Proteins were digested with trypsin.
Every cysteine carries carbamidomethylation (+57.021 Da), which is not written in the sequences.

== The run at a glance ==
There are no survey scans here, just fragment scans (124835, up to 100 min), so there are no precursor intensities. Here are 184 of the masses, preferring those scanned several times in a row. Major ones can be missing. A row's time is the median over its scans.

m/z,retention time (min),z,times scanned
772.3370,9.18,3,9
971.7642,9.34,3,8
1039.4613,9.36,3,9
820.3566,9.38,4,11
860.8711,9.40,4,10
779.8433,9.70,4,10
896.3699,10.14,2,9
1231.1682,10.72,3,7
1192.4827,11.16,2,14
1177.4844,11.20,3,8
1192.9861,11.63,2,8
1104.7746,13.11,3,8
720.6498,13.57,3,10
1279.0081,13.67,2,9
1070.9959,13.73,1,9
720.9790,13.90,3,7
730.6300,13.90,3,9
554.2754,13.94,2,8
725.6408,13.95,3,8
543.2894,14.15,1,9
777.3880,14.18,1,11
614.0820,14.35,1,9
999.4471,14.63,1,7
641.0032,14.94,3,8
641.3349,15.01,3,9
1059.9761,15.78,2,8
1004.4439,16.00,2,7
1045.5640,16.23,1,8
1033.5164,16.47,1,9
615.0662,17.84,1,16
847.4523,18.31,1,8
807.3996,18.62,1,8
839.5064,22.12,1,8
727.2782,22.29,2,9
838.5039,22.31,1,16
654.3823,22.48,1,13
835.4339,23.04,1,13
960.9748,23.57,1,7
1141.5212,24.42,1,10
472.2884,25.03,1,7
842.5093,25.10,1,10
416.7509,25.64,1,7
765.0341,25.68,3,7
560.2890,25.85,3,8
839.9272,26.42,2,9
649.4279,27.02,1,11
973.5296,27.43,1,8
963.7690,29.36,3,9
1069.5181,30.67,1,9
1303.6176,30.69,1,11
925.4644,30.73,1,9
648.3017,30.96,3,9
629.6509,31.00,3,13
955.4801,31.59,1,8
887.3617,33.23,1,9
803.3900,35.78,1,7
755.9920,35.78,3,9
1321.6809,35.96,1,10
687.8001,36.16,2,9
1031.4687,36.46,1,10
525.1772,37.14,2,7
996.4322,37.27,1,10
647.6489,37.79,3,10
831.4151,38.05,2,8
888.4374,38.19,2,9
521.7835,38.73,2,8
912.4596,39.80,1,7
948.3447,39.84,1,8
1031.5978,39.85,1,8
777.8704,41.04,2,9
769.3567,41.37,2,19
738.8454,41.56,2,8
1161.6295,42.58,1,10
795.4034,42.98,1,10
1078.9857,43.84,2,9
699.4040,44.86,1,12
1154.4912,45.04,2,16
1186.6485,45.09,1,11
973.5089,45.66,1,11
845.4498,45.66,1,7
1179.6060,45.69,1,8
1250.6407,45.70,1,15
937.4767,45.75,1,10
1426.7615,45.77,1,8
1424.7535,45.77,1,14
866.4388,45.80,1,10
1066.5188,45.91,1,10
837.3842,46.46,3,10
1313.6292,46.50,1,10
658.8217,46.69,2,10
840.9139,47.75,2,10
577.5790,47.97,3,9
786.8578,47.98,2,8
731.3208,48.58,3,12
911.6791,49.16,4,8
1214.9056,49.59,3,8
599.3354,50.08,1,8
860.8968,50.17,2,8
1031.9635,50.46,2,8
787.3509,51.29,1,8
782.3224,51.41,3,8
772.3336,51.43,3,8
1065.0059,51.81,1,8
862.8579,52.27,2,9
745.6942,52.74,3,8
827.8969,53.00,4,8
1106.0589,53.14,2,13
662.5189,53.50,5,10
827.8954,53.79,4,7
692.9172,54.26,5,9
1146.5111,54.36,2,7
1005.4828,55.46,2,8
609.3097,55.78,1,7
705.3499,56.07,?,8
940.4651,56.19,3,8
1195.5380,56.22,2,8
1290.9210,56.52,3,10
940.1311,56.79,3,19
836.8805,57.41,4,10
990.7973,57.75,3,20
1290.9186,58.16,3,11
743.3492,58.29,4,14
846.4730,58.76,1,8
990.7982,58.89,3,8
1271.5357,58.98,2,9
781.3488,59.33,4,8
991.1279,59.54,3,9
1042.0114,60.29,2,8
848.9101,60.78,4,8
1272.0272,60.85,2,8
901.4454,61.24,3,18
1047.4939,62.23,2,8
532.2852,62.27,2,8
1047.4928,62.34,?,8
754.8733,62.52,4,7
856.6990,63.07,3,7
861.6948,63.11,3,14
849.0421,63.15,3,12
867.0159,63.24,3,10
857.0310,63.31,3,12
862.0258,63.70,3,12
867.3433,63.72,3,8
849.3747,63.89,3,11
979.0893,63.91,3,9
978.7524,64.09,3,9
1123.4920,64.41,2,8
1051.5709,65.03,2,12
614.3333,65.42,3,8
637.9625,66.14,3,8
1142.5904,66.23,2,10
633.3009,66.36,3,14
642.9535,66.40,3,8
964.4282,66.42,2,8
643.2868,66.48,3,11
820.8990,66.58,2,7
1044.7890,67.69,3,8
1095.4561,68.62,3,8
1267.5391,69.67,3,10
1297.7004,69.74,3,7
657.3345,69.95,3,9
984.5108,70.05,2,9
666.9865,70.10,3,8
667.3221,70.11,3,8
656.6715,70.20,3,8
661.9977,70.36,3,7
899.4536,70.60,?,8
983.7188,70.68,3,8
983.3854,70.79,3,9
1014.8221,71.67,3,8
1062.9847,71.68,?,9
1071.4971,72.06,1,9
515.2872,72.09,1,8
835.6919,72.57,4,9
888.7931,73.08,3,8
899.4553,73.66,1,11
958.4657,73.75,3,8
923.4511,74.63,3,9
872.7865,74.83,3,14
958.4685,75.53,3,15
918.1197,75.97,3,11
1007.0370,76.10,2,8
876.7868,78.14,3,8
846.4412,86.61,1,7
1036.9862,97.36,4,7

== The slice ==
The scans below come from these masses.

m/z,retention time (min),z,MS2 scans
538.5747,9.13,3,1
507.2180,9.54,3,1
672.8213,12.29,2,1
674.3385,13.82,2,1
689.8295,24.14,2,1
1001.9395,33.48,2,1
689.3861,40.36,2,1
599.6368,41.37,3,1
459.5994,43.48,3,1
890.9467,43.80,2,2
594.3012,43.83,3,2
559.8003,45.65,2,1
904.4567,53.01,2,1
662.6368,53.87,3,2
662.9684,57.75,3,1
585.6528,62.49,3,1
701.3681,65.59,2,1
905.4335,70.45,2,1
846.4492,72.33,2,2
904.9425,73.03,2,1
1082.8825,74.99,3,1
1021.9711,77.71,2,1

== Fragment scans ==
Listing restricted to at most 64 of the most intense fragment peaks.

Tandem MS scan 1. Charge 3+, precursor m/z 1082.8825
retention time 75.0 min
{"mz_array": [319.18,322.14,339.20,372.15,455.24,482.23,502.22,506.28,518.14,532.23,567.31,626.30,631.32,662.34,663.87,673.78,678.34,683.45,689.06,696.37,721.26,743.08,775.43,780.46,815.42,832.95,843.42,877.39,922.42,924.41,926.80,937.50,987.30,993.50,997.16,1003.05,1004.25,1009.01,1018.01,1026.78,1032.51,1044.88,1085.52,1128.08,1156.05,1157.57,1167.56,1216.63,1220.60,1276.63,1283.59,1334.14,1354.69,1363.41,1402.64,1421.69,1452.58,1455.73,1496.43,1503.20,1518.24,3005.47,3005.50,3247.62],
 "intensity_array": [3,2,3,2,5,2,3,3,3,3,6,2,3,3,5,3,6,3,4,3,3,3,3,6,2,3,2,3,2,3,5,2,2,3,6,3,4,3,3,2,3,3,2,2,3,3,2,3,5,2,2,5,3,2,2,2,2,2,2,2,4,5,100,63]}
What each peak is:
339.20,b4
532.23,y5-NH3
662.34,y6
678.34,b7-NH3
775.43,y7
937.50,b9
1032.51,y19(2+)
1128.08,b21(2+)
1276.63,y23(2+)
1283.59,y12
1334.14,y24(2+)
1455.73,b27-H2O(2+)
3005.47,y27
Candidate: AGIPLQDLEFVQFHPTGIYGAGCLITEGSR
ID confidence: strong

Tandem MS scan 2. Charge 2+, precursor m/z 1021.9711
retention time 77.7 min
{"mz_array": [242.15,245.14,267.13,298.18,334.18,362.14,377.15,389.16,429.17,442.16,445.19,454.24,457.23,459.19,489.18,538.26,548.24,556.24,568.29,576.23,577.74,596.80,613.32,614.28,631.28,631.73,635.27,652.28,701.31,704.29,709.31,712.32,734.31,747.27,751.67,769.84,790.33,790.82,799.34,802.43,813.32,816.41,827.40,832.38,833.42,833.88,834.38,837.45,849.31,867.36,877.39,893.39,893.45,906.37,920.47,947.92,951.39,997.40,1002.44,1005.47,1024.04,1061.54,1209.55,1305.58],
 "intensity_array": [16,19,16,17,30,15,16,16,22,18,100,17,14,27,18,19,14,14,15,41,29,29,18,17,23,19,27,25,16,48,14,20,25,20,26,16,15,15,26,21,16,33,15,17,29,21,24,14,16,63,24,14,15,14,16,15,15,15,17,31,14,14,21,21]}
What each peak is:
334.18,y3
445.19,b4
548.24,a5
576.23,b5
704.29,b6
833.42,y7
867.36,b7
Candidate: SDLEMQYETLQEELMAL
ID confidence: moderate

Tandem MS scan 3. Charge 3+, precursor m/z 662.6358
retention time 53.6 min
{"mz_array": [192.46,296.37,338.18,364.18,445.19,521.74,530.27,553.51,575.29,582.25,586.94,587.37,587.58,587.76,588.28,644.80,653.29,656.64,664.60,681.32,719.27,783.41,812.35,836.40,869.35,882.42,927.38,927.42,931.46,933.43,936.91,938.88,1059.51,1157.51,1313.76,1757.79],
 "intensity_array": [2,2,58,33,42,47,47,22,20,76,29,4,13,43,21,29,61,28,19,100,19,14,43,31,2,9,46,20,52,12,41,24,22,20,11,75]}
What each peak is:
338.18,y2
445.19,b4
521.74,b9-NH3(2+)
530.27,b9(2+)
582.25,y4
653.29,b11(2+)
656.64,precursor-H2O(3+)
681.32,y5
812.35,y6
927.38,y7
931.46,b8
936.91,y15(2+)
1059.51,b9
1157.51,b10-NH3
1757.79,y14
Candidate: LDSELKNMQDMVEDYR
ID confidence: very strong

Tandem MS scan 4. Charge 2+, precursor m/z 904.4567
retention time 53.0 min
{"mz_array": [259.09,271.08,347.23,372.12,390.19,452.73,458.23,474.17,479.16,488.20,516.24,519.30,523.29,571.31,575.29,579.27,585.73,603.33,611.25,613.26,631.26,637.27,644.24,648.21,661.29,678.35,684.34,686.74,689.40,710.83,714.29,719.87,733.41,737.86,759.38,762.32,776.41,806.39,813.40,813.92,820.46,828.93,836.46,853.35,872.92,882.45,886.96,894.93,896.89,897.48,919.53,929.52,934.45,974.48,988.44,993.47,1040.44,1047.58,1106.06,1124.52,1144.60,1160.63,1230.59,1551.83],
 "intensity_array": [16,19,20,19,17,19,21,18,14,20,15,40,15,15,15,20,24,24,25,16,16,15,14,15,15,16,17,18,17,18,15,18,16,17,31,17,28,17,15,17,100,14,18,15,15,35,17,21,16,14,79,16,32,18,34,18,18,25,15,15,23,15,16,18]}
What each peak is:
259.09,b2
372.12,b3-H2O
519.30,y4
603.33,y5-NH3
820.46,y7
919.53,y8
988.44,b8
1047.58,y9
1144.60,y10-NH3
Candidate: EEMTK[Formyl]NQVSLTCLVK
ID confidence: very weak
Next best: EEMT[Formyl]KNQVSLTCLVK [very weak]

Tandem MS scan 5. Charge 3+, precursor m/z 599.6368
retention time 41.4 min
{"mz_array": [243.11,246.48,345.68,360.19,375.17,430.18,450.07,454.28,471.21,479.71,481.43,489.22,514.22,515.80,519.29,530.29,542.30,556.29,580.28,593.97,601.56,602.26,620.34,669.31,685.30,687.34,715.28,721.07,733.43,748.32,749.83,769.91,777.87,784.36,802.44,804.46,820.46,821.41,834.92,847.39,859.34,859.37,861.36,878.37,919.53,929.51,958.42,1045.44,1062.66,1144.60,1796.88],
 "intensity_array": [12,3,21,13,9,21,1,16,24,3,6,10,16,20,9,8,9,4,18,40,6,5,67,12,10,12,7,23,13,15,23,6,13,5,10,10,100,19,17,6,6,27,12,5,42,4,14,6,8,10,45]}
What each peak is:
375.17,internal-LTC
430.18,b7-H2O(2+)
479.71,b8-H2O(2+)
519.29,y4
556.29,y14(3+)
580.28,b10-NH3(2+)
620.34,y5
733.43,y6
802.44,y7-H2O
820.46,y7
859.37,b7-H2O
919.53,y8
958.42,b8-H2O
1144.60,y10-NH3
Candidate: EEM[Oxidation]TKNQVSLTCLVK isolated at M+1
ID confidence: moderate

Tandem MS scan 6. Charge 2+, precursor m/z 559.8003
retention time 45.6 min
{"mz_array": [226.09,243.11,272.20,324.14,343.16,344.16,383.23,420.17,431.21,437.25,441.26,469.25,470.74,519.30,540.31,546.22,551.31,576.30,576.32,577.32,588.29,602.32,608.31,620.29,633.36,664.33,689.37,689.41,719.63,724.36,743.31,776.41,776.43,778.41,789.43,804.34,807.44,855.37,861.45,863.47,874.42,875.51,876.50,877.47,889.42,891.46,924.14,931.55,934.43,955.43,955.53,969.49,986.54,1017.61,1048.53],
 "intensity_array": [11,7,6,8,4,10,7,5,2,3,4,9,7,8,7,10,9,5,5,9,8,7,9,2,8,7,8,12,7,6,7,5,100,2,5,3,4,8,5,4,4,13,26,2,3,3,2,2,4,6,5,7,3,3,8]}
What each peak is: nothing assigned
Candidate: unassigned

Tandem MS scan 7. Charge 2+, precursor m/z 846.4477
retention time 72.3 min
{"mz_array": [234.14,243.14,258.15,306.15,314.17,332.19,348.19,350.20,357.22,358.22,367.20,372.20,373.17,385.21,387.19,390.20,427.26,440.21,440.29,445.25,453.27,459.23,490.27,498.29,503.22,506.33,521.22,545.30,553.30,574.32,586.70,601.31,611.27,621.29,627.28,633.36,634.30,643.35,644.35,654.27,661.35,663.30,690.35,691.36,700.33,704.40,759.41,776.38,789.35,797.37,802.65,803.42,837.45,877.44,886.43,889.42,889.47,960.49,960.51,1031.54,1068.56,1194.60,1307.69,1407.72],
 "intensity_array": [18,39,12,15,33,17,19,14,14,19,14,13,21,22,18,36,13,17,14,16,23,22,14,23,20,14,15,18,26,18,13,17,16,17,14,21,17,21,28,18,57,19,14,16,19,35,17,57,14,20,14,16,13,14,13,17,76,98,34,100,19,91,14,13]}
What each peak is:
258.15,y2-NH3
314.17,internal-ALE
357.22,a4
367.20,b4-H2O
373.17,y3-NH3
385.21,b4
387.19,internal-ALDS
390.20,y3
427.26,internal-ALEL
498.29,b5
574.32,y5
633.36,a6
643.35,b6-H2O
661.35,b6
776.38,y7
803.42,b8
837.45,precursor-H2O(2+)
889.47,y8
960.49,y9
1031.54,b10
1194.60,y11
1307.69,y12
Candidate: AALELYAALDSALDQK
ID confidence: very strong

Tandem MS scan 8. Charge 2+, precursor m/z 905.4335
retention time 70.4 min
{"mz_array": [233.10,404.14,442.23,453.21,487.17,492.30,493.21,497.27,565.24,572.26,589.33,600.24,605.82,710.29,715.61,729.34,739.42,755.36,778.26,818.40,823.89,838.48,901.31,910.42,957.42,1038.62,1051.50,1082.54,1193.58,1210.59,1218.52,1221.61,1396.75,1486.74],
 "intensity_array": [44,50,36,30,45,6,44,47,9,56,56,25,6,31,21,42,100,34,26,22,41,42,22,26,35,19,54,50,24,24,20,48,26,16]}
What each peak is:
487.17,b3
565.24,internal-CYLQ
600.24,b4
605.82,y10(2+)
710.29,b5-H2O
739.42,y6
823.89,y13(2+)
838.48,y7
1082.54,y9
1193.58,y10-NH3
1210.59,y10
1218.52,b9
1486.74,y12
Candidate: YCYLQN[Deamidated]EVFGLFQK
ID confidence: strong

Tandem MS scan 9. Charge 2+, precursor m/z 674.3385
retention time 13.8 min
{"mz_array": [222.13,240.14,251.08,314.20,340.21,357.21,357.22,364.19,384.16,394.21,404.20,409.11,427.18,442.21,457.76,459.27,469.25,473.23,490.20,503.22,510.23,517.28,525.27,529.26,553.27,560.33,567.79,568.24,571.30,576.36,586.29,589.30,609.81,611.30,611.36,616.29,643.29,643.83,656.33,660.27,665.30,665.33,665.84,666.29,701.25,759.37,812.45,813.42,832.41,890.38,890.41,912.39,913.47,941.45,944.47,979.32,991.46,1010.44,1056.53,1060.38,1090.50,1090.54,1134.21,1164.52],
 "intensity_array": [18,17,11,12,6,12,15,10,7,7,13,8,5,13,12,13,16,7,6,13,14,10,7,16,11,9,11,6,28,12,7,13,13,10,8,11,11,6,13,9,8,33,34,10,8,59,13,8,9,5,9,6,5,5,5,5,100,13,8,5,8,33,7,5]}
What each peak is:
357.21,b3
404.20,y3
517.28,y4
571.30,b5-H2O
589.30,b5
609.81,y10(2+)
665.33,precursor-H2O(2+)
759.37,y6
890.41,y7
944.47,b8
991.46,y8
1090.54,y9
Candidate: EKVTMQNLNDR
ID confidence: very strong

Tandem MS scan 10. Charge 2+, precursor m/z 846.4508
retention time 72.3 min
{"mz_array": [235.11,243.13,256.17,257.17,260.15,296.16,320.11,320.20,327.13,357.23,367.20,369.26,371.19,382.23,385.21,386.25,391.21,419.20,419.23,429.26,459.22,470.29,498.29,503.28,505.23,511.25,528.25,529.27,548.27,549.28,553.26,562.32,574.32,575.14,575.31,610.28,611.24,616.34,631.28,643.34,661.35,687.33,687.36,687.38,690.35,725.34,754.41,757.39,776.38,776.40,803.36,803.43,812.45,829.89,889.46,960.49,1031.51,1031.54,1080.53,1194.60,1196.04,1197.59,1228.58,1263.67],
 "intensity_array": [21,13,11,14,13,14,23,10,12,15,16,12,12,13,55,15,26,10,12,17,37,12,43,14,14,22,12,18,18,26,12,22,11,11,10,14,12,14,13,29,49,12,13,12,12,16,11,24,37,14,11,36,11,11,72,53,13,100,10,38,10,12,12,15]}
The same precursor as scan 7 and at about the same time. The peaks in common include scan 7's b6, b8, b10, y5, y7, y8, y9 and y11.
What each peak is:
243.13,internal-LE
256.17,b3
367.20,b4-H2O
371.19,internal-AALD
385.21,b4
419.23,internal-LYAA
498.29,b5
503.28,y4
574.32,y5
643.34,b6-H2O
661.35,b6
776.38,y7
803.43,b8
889.46,y8
960.49,y9
1031.54,b10
1194.60,y11
Candidate: AALELYAALDSALDQK
ID confidence: very strong

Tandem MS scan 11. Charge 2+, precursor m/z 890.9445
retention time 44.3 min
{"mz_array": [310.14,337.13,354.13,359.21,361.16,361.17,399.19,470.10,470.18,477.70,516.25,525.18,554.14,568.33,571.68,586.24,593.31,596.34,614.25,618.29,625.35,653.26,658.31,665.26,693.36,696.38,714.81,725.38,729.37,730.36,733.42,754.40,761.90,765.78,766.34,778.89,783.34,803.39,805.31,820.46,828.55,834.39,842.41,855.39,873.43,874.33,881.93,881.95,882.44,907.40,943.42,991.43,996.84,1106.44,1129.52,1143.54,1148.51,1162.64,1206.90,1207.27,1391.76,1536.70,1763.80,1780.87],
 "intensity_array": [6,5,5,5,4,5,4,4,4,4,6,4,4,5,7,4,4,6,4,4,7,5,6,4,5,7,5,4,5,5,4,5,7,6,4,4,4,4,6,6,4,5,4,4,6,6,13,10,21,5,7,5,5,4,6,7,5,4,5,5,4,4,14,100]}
What each peak is:
696.38,y12(2+)
733.42,y6
761.90,y13(2+)
820.46,y7
881.93,precursor-H2O(2+)
882.44,precursor-NH3(2+)
943.42,b8-H2O
1143.54,b10-H2O
1162.64,y10
1391.76,y12
1780.87,precursor
Candidate: EEMTKN[Deamidated]QVSLTCLVK
ID confidence: very weak
Next best: EEMTKNQ[Deamidated]VSLTCLVK [very weak]

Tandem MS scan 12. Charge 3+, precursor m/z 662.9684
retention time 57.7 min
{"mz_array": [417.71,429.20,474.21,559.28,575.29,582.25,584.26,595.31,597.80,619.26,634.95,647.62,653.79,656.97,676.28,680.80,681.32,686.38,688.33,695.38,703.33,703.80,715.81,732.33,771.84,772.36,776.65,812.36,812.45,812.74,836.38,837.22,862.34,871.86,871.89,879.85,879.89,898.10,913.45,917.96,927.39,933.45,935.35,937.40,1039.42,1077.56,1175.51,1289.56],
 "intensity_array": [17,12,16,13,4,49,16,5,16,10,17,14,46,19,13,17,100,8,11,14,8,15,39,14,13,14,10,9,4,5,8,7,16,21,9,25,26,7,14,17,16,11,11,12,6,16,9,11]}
Relative to scan 3, this peptide measures about 1.00 Da heavier. Recurring here: that scan's y4, y5, y6 and y7. Moved by the same mass, divided by the ion's charge: scan 3's b11(2+) to 653.79, y15(2+) to 937.40.
What each peak is:
582.25,y4
653.79,b11(2+)
656.97,precursor-H2O(3+)
681.32,y5
686.38,b6
703.33,b12(2+)
771.84,y12(2+)
812.36,y6
836.38,y13(2+)
879.89,y14(2+)
927.39,y7
937.40,y15(2+)
1175.51,b10
1289.56,b11-NH3
Candidate: LDSELKN[Deamidated]MQDMVEDYR
ID confidence: weak
Next best: LDSELKNMQ[Deamidated]DMVEDYR [weak]

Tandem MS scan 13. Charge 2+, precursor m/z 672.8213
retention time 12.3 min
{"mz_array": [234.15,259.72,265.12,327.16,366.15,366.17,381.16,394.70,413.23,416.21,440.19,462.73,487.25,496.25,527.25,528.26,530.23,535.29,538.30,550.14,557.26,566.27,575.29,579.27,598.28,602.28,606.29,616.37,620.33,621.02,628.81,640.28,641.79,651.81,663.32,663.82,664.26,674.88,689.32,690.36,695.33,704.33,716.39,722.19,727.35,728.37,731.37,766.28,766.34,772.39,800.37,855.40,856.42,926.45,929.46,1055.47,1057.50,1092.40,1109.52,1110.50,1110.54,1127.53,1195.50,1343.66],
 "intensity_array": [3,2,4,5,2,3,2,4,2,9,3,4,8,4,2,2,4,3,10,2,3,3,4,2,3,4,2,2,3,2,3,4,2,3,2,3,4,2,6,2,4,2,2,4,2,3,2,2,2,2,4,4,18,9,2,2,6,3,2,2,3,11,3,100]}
What each peak is: nothing assigned
Candidate: no peptide assigned

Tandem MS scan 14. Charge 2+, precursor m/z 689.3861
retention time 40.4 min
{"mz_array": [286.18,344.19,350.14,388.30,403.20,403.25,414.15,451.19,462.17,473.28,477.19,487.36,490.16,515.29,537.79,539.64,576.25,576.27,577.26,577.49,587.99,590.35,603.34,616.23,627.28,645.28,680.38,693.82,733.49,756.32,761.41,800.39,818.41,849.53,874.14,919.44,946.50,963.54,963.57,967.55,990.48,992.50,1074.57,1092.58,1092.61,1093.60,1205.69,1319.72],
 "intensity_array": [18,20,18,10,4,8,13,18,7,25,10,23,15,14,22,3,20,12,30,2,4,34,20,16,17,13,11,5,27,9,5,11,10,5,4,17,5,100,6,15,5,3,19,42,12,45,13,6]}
What each peak is:
286.18,b3
388.30,y3
473.28,y8-H2O(2+)
487.36,y4
537.79,y9-H2O(2+)
603.34,y10(2+)
645.28,b6
680.38,precursor-H2O(2+)
733.49,y6
963.54,y8
990.48,b9
1074.57,y9-H2O
1092.58,y9
1205.69,y10
Candidate: ATLEN[Deamidated]DFVVLKK
ID confidence: strong

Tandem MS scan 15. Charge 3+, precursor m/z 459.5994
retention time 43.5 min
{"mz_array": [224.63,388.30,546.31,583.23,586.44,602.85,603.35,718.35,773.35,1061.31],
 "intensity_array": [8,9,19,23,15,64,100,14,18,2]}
What each peak is:
388.30,y3
546.31,y9(2+)
602.85,y10(2+)
773.35,b7-H2O
Candidate: ATLENDFVVLKK
ID confidence: strong

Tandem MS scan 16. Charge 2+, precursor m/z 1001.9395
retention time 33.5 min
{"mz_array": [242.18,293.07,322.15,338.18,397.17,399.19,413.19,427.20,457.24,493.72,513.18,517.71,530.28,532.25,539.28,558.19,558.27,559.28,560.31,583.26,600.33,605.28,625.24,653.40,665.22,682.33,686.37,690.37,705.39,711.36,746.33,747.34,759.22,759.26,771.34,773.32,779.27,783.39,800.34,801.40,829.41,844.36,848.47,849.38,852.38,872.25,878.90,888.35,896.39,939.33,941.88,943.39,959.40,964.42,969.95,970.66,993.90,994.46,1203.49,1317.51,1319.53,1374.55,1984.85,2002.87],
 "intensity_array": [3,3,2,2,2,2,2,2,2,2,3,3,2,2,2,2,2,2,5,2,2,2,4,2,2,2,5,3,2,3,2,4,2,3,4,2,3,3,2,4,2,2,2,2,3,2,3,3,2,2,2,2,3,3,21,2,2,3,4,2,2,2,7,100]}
What each peak is:
338.18,y2
558.27,b5
686.37,b6
771.34,y12-NH3(2+)
783.39,b7-H2O
801.40,b7
844.36,y13(2+)
943.39,y7
1317.51,y10
2002.87,precursor
Candidate: LDSELKN[Deamidated]MQDM[Oxidation]VEDYR
ID confidence: very weak
Next best: LDSELKNMQ[Deamidated]DM[Oxidation]VEDYR [very weak]

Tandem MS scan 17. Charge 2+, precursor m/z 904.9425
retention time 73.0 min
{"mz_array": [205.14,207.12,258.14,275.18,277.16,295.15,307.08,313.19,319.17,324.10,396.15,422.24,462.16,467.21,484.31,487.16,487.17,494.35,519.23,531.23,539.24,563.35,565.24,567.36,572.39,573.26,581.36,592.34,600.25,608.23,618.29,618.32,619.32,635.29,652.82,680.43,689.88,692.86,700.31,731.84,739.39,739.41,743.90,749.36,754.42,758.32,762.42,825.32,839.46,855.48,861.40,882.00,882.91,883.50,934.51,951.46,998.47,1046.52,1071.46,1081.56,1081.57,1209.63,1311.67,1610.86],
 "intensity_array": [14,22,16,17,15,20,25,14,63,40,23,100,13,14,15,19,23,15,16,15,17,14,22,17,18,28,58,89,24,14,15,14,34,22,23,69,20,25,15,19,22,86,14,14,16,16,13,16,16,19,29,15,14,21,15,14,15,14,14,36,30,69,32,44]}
Compared with scan 8, the neutral mass is about 0.98 Da lighter. Shared peaks include scan 8's b4 and y6. Shifted by that mass: scan 8's y9 to 1081.57, y10 to 1209.63.
What each peak is:
324.10,b2
422.24,y3
487.16,b3
565.24,internal-CYLQ
592.34,y5
600.25,b4
739.41,y6
825.32,b6-NH3
1081.57,y9
1209.63,y10
Candidate: YCYLQNEVFGLFQK
ID confidence: very strong

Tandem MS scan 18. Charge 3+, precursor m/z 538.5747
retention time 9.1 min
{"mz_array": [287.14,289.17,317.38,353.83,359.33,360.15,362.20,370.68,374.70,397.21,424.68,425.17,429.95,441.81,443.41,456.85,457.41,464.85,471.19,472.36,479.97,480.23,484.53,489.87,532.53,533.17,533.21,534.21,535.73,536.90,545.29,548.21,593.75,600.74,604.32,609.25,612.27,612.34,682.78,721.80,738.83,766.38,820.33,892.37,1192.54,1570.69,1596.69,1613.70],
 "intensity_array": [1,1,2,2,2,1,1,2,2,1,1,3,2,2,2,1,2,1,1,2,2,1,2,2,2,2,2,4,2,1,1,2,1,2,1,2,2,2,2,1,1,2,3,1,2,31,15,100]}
What each peak is: nothing assigned
Candidate: no confident match

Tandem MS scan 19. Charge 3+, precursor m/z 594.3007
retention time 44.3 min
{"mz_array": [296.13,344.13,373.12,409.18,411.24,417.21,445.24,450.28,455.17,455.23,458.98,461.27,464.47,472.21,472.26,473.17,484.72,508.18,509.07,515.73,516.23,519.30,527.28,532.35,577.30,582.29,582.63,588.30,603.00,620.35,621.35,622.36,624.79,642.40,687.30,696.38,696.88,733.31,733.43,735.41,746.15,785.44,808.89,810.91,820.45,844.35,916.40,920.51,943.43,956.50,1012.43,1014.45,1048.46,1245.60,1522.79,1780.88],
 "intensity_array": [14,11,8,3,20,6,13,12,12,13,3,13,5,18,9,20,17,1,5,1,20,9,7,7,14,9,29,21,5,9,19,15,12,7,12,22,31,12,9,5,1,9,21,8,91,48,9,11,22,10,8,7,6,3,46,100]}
What each peak is:
472.21,b8-H2O(2+)
473.17,b4-H2O
515.73,b9-H2O(2+)
519.30,y4
588.30,precursor-H2O(3+)
620.35,y5
696.38,y12(2+)
696.88,y12(2+) 13C
733.31,b6
733.43,y6
808.89,b14-H2O(2+)
820.45,y7
844.35,b7-H2O
943.43,b8-H2O
1048.46,b9
1522.79,y13
1780.88,precursor
Candidate: EEMTKNQ[Deamidated]VSLTCLVK
ID confidence: moderate
Next best: EEMTKN[Deamidated]QVSLTCLVK [very weak]

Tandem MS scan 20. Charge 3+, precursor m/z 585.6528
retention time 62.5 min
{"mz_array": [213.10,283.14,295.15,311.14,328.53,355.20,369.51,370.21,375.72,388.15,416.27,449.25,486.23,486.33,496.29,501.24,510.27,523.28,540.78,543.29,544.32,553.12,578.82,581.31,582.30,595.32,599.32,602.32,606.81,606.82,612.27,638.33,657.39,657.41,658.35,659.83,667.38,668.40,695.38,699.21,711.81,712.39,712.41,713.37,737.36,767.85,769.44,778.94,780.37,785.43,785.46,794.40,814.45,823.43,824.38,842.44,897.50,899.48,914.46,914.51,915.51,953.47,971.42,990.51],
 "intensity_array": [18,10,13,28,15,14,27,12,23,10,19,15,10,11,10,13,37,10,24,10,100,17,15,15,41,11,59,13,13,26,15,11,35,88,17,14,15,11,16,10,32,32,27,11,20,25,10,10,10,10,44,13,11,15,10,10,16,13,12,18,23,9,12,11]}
What each peak is:
311.14,b3-NH3
416.27,y3
449.25,y7-NH3(2+)
510.27,b5-H2O
544.32,y4
578.82,y9(2+)
581.31,b6-H2O
582.30,b6-NH3
599.32,b6
657.41,y5
695.38,b7-NH3
712.39,b7
785.46,y6
823.43,b8-H2O
897.50,y7-NH3
914.51,y7
953.47,b9-NH3
Candidate: QAQISALEEQLQQIR
ID confidence: very strong

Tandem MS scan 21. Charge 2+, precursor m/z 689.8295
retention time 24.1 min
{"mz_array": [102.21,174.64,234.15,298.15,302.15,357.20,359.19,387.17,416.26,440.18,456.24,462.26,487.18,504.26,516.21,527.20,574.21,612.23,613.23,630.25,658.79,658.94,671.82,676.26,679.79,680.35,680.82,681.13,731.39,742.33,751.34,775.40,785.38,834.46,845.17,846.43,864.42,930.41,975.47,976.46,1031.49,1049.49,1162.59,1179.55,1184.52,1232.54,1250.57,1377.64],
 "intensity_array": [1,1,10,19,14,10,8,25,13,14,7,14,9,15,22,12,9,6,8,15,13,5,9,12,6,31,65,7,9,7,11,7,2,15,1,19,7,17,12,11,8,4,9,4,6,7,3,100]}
What each peak is:
234.15,y2
357.20,y7-H2O(2+)
387.17,b4-NH3
462.26,y4
516.21,b5-NH3
630.25,b6-H2O
680.82,precursor-H2O(2+)
731.39,y7
846.43,y8
975.47,y9
1179.55,y11
1232.54,b12
1250.57,y12
Candidate: QAGFEDPATEVSK
ID confidence: very strong

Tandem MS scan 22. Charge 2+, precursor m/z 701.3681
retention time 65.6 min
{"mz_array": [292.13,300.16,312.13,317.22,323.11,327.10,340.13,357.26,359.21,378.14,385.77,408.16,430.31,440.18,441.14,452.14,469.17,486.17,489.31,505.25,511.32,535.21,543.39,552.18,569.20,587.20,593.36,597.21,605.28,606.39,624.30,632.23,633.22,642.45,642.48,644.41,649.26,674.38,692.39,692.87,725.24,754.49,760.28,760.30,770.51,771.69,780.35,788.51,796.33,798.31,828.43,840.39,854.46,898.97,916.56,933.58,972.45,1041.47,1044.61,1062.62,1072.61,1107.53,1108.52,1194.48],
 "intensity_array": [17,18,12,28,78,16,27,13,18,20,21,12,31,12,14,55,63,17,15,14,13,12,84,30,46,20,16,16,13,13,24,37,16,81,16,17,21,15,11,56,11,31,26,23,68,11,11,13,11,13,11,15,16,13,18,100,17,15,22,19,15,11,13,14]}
What each peak is:
292.13,internal-YQ
312.13,a3
317.22,y3
323.11,b3-NH3
340.13,b3
385.77,y7(2+)
430.31,y4
452.14,b4-NH3
469.17,b4
543.39,y5
632.23,b5
642.45,y6
692.87,precursor-NH3(2+)
760.30,b6
770.51,y7
916.56,y8-NH3
933.58,y8
972.45,b8
1044.61,y9-H2O
1062.62,y9
Candidate: [Gln->pyro-Glu]-QNNEYQVLLGIK
ID confidence: strong

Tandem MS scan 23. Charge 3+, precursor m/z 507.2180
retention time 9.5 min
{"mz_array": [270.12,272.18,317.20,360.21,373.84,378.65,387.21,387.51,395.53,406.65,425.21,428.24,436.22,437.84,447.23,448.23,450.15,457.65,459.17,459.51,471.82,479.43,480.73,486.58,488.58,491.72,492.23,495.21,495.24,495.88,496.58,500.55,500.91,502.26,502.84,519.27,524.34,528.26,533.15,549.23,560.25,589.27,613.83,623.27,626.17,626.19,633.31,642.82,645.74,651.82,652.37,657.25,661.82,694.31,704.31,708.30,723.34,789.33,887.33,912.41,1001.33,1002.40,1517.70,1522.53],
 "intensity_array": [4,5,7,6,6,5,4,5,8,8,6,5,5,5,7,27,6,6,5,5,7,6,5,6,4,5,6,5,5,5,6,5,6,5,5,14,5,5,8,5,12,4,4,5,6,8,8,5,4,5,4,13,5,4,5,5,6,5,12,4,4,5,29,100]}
What each peak is:
317.20,y3
406.65,b8-H2O(2+)
448.23,y4
519.27,y5
633.31,y6
708.30,y14-NH3(2+)
887.33,b9
Candidate: SAHTCTGDGNAMAAR
ID confidence: strong

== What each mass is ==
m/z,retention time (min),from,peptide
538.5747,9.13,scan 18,unknown
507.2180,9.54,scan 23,SAHTCTGDGNAMAAR
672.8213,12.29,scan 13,unknown
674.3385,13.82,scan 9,EKVTMQNLNDR
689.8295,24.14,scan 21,QAGFEDPATEVSK
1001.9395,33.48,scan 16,LDSELKN[Deamidated]MQDM[Oxidation]VEDYR (only a guess)
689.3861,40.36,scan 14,ATLEN[Deamidated]DFVVLKK
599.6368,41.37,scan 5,EEM[Oxidation]TKNQVSLTCLVK isolated at M+1 (uncertain)
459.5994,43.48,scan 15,ATLENDFVVLKK
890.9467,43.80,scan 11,EEMTKN[Deamidated]QVSLTCLVK (only a guess)
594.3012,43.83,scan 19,EEMTKNQ[Deamidated]VSLTCLVK (site uncertain)
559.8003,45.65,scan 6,unknown
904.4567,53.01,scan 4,EEMTK[Formyl]NQVSLTCLVK (only a guess)
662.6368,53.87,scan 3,LDSELKNMQDMVEDYR
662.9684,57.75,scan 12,LDSELKN[Deamidated]MQDMVEDYR (site uncertain)
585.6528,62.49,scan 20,QAQISALEEQLQQIR
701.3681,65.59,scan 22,[Gln->pyro-Glu]-QNNEYQVLLGIK
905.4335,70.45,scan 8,YCYLQN[Deamidated]EVFGLFQK
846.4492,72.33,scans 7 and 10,AALELYAALDSALDQK
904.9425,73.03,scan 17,YCYLQNEVFGLFQK
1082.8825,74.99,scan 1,AGIPLQDLEFVQFHPTGIYGAGCLITEGSR
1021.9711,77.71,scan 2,SDLEMQYETLQEELMAL (uncertain)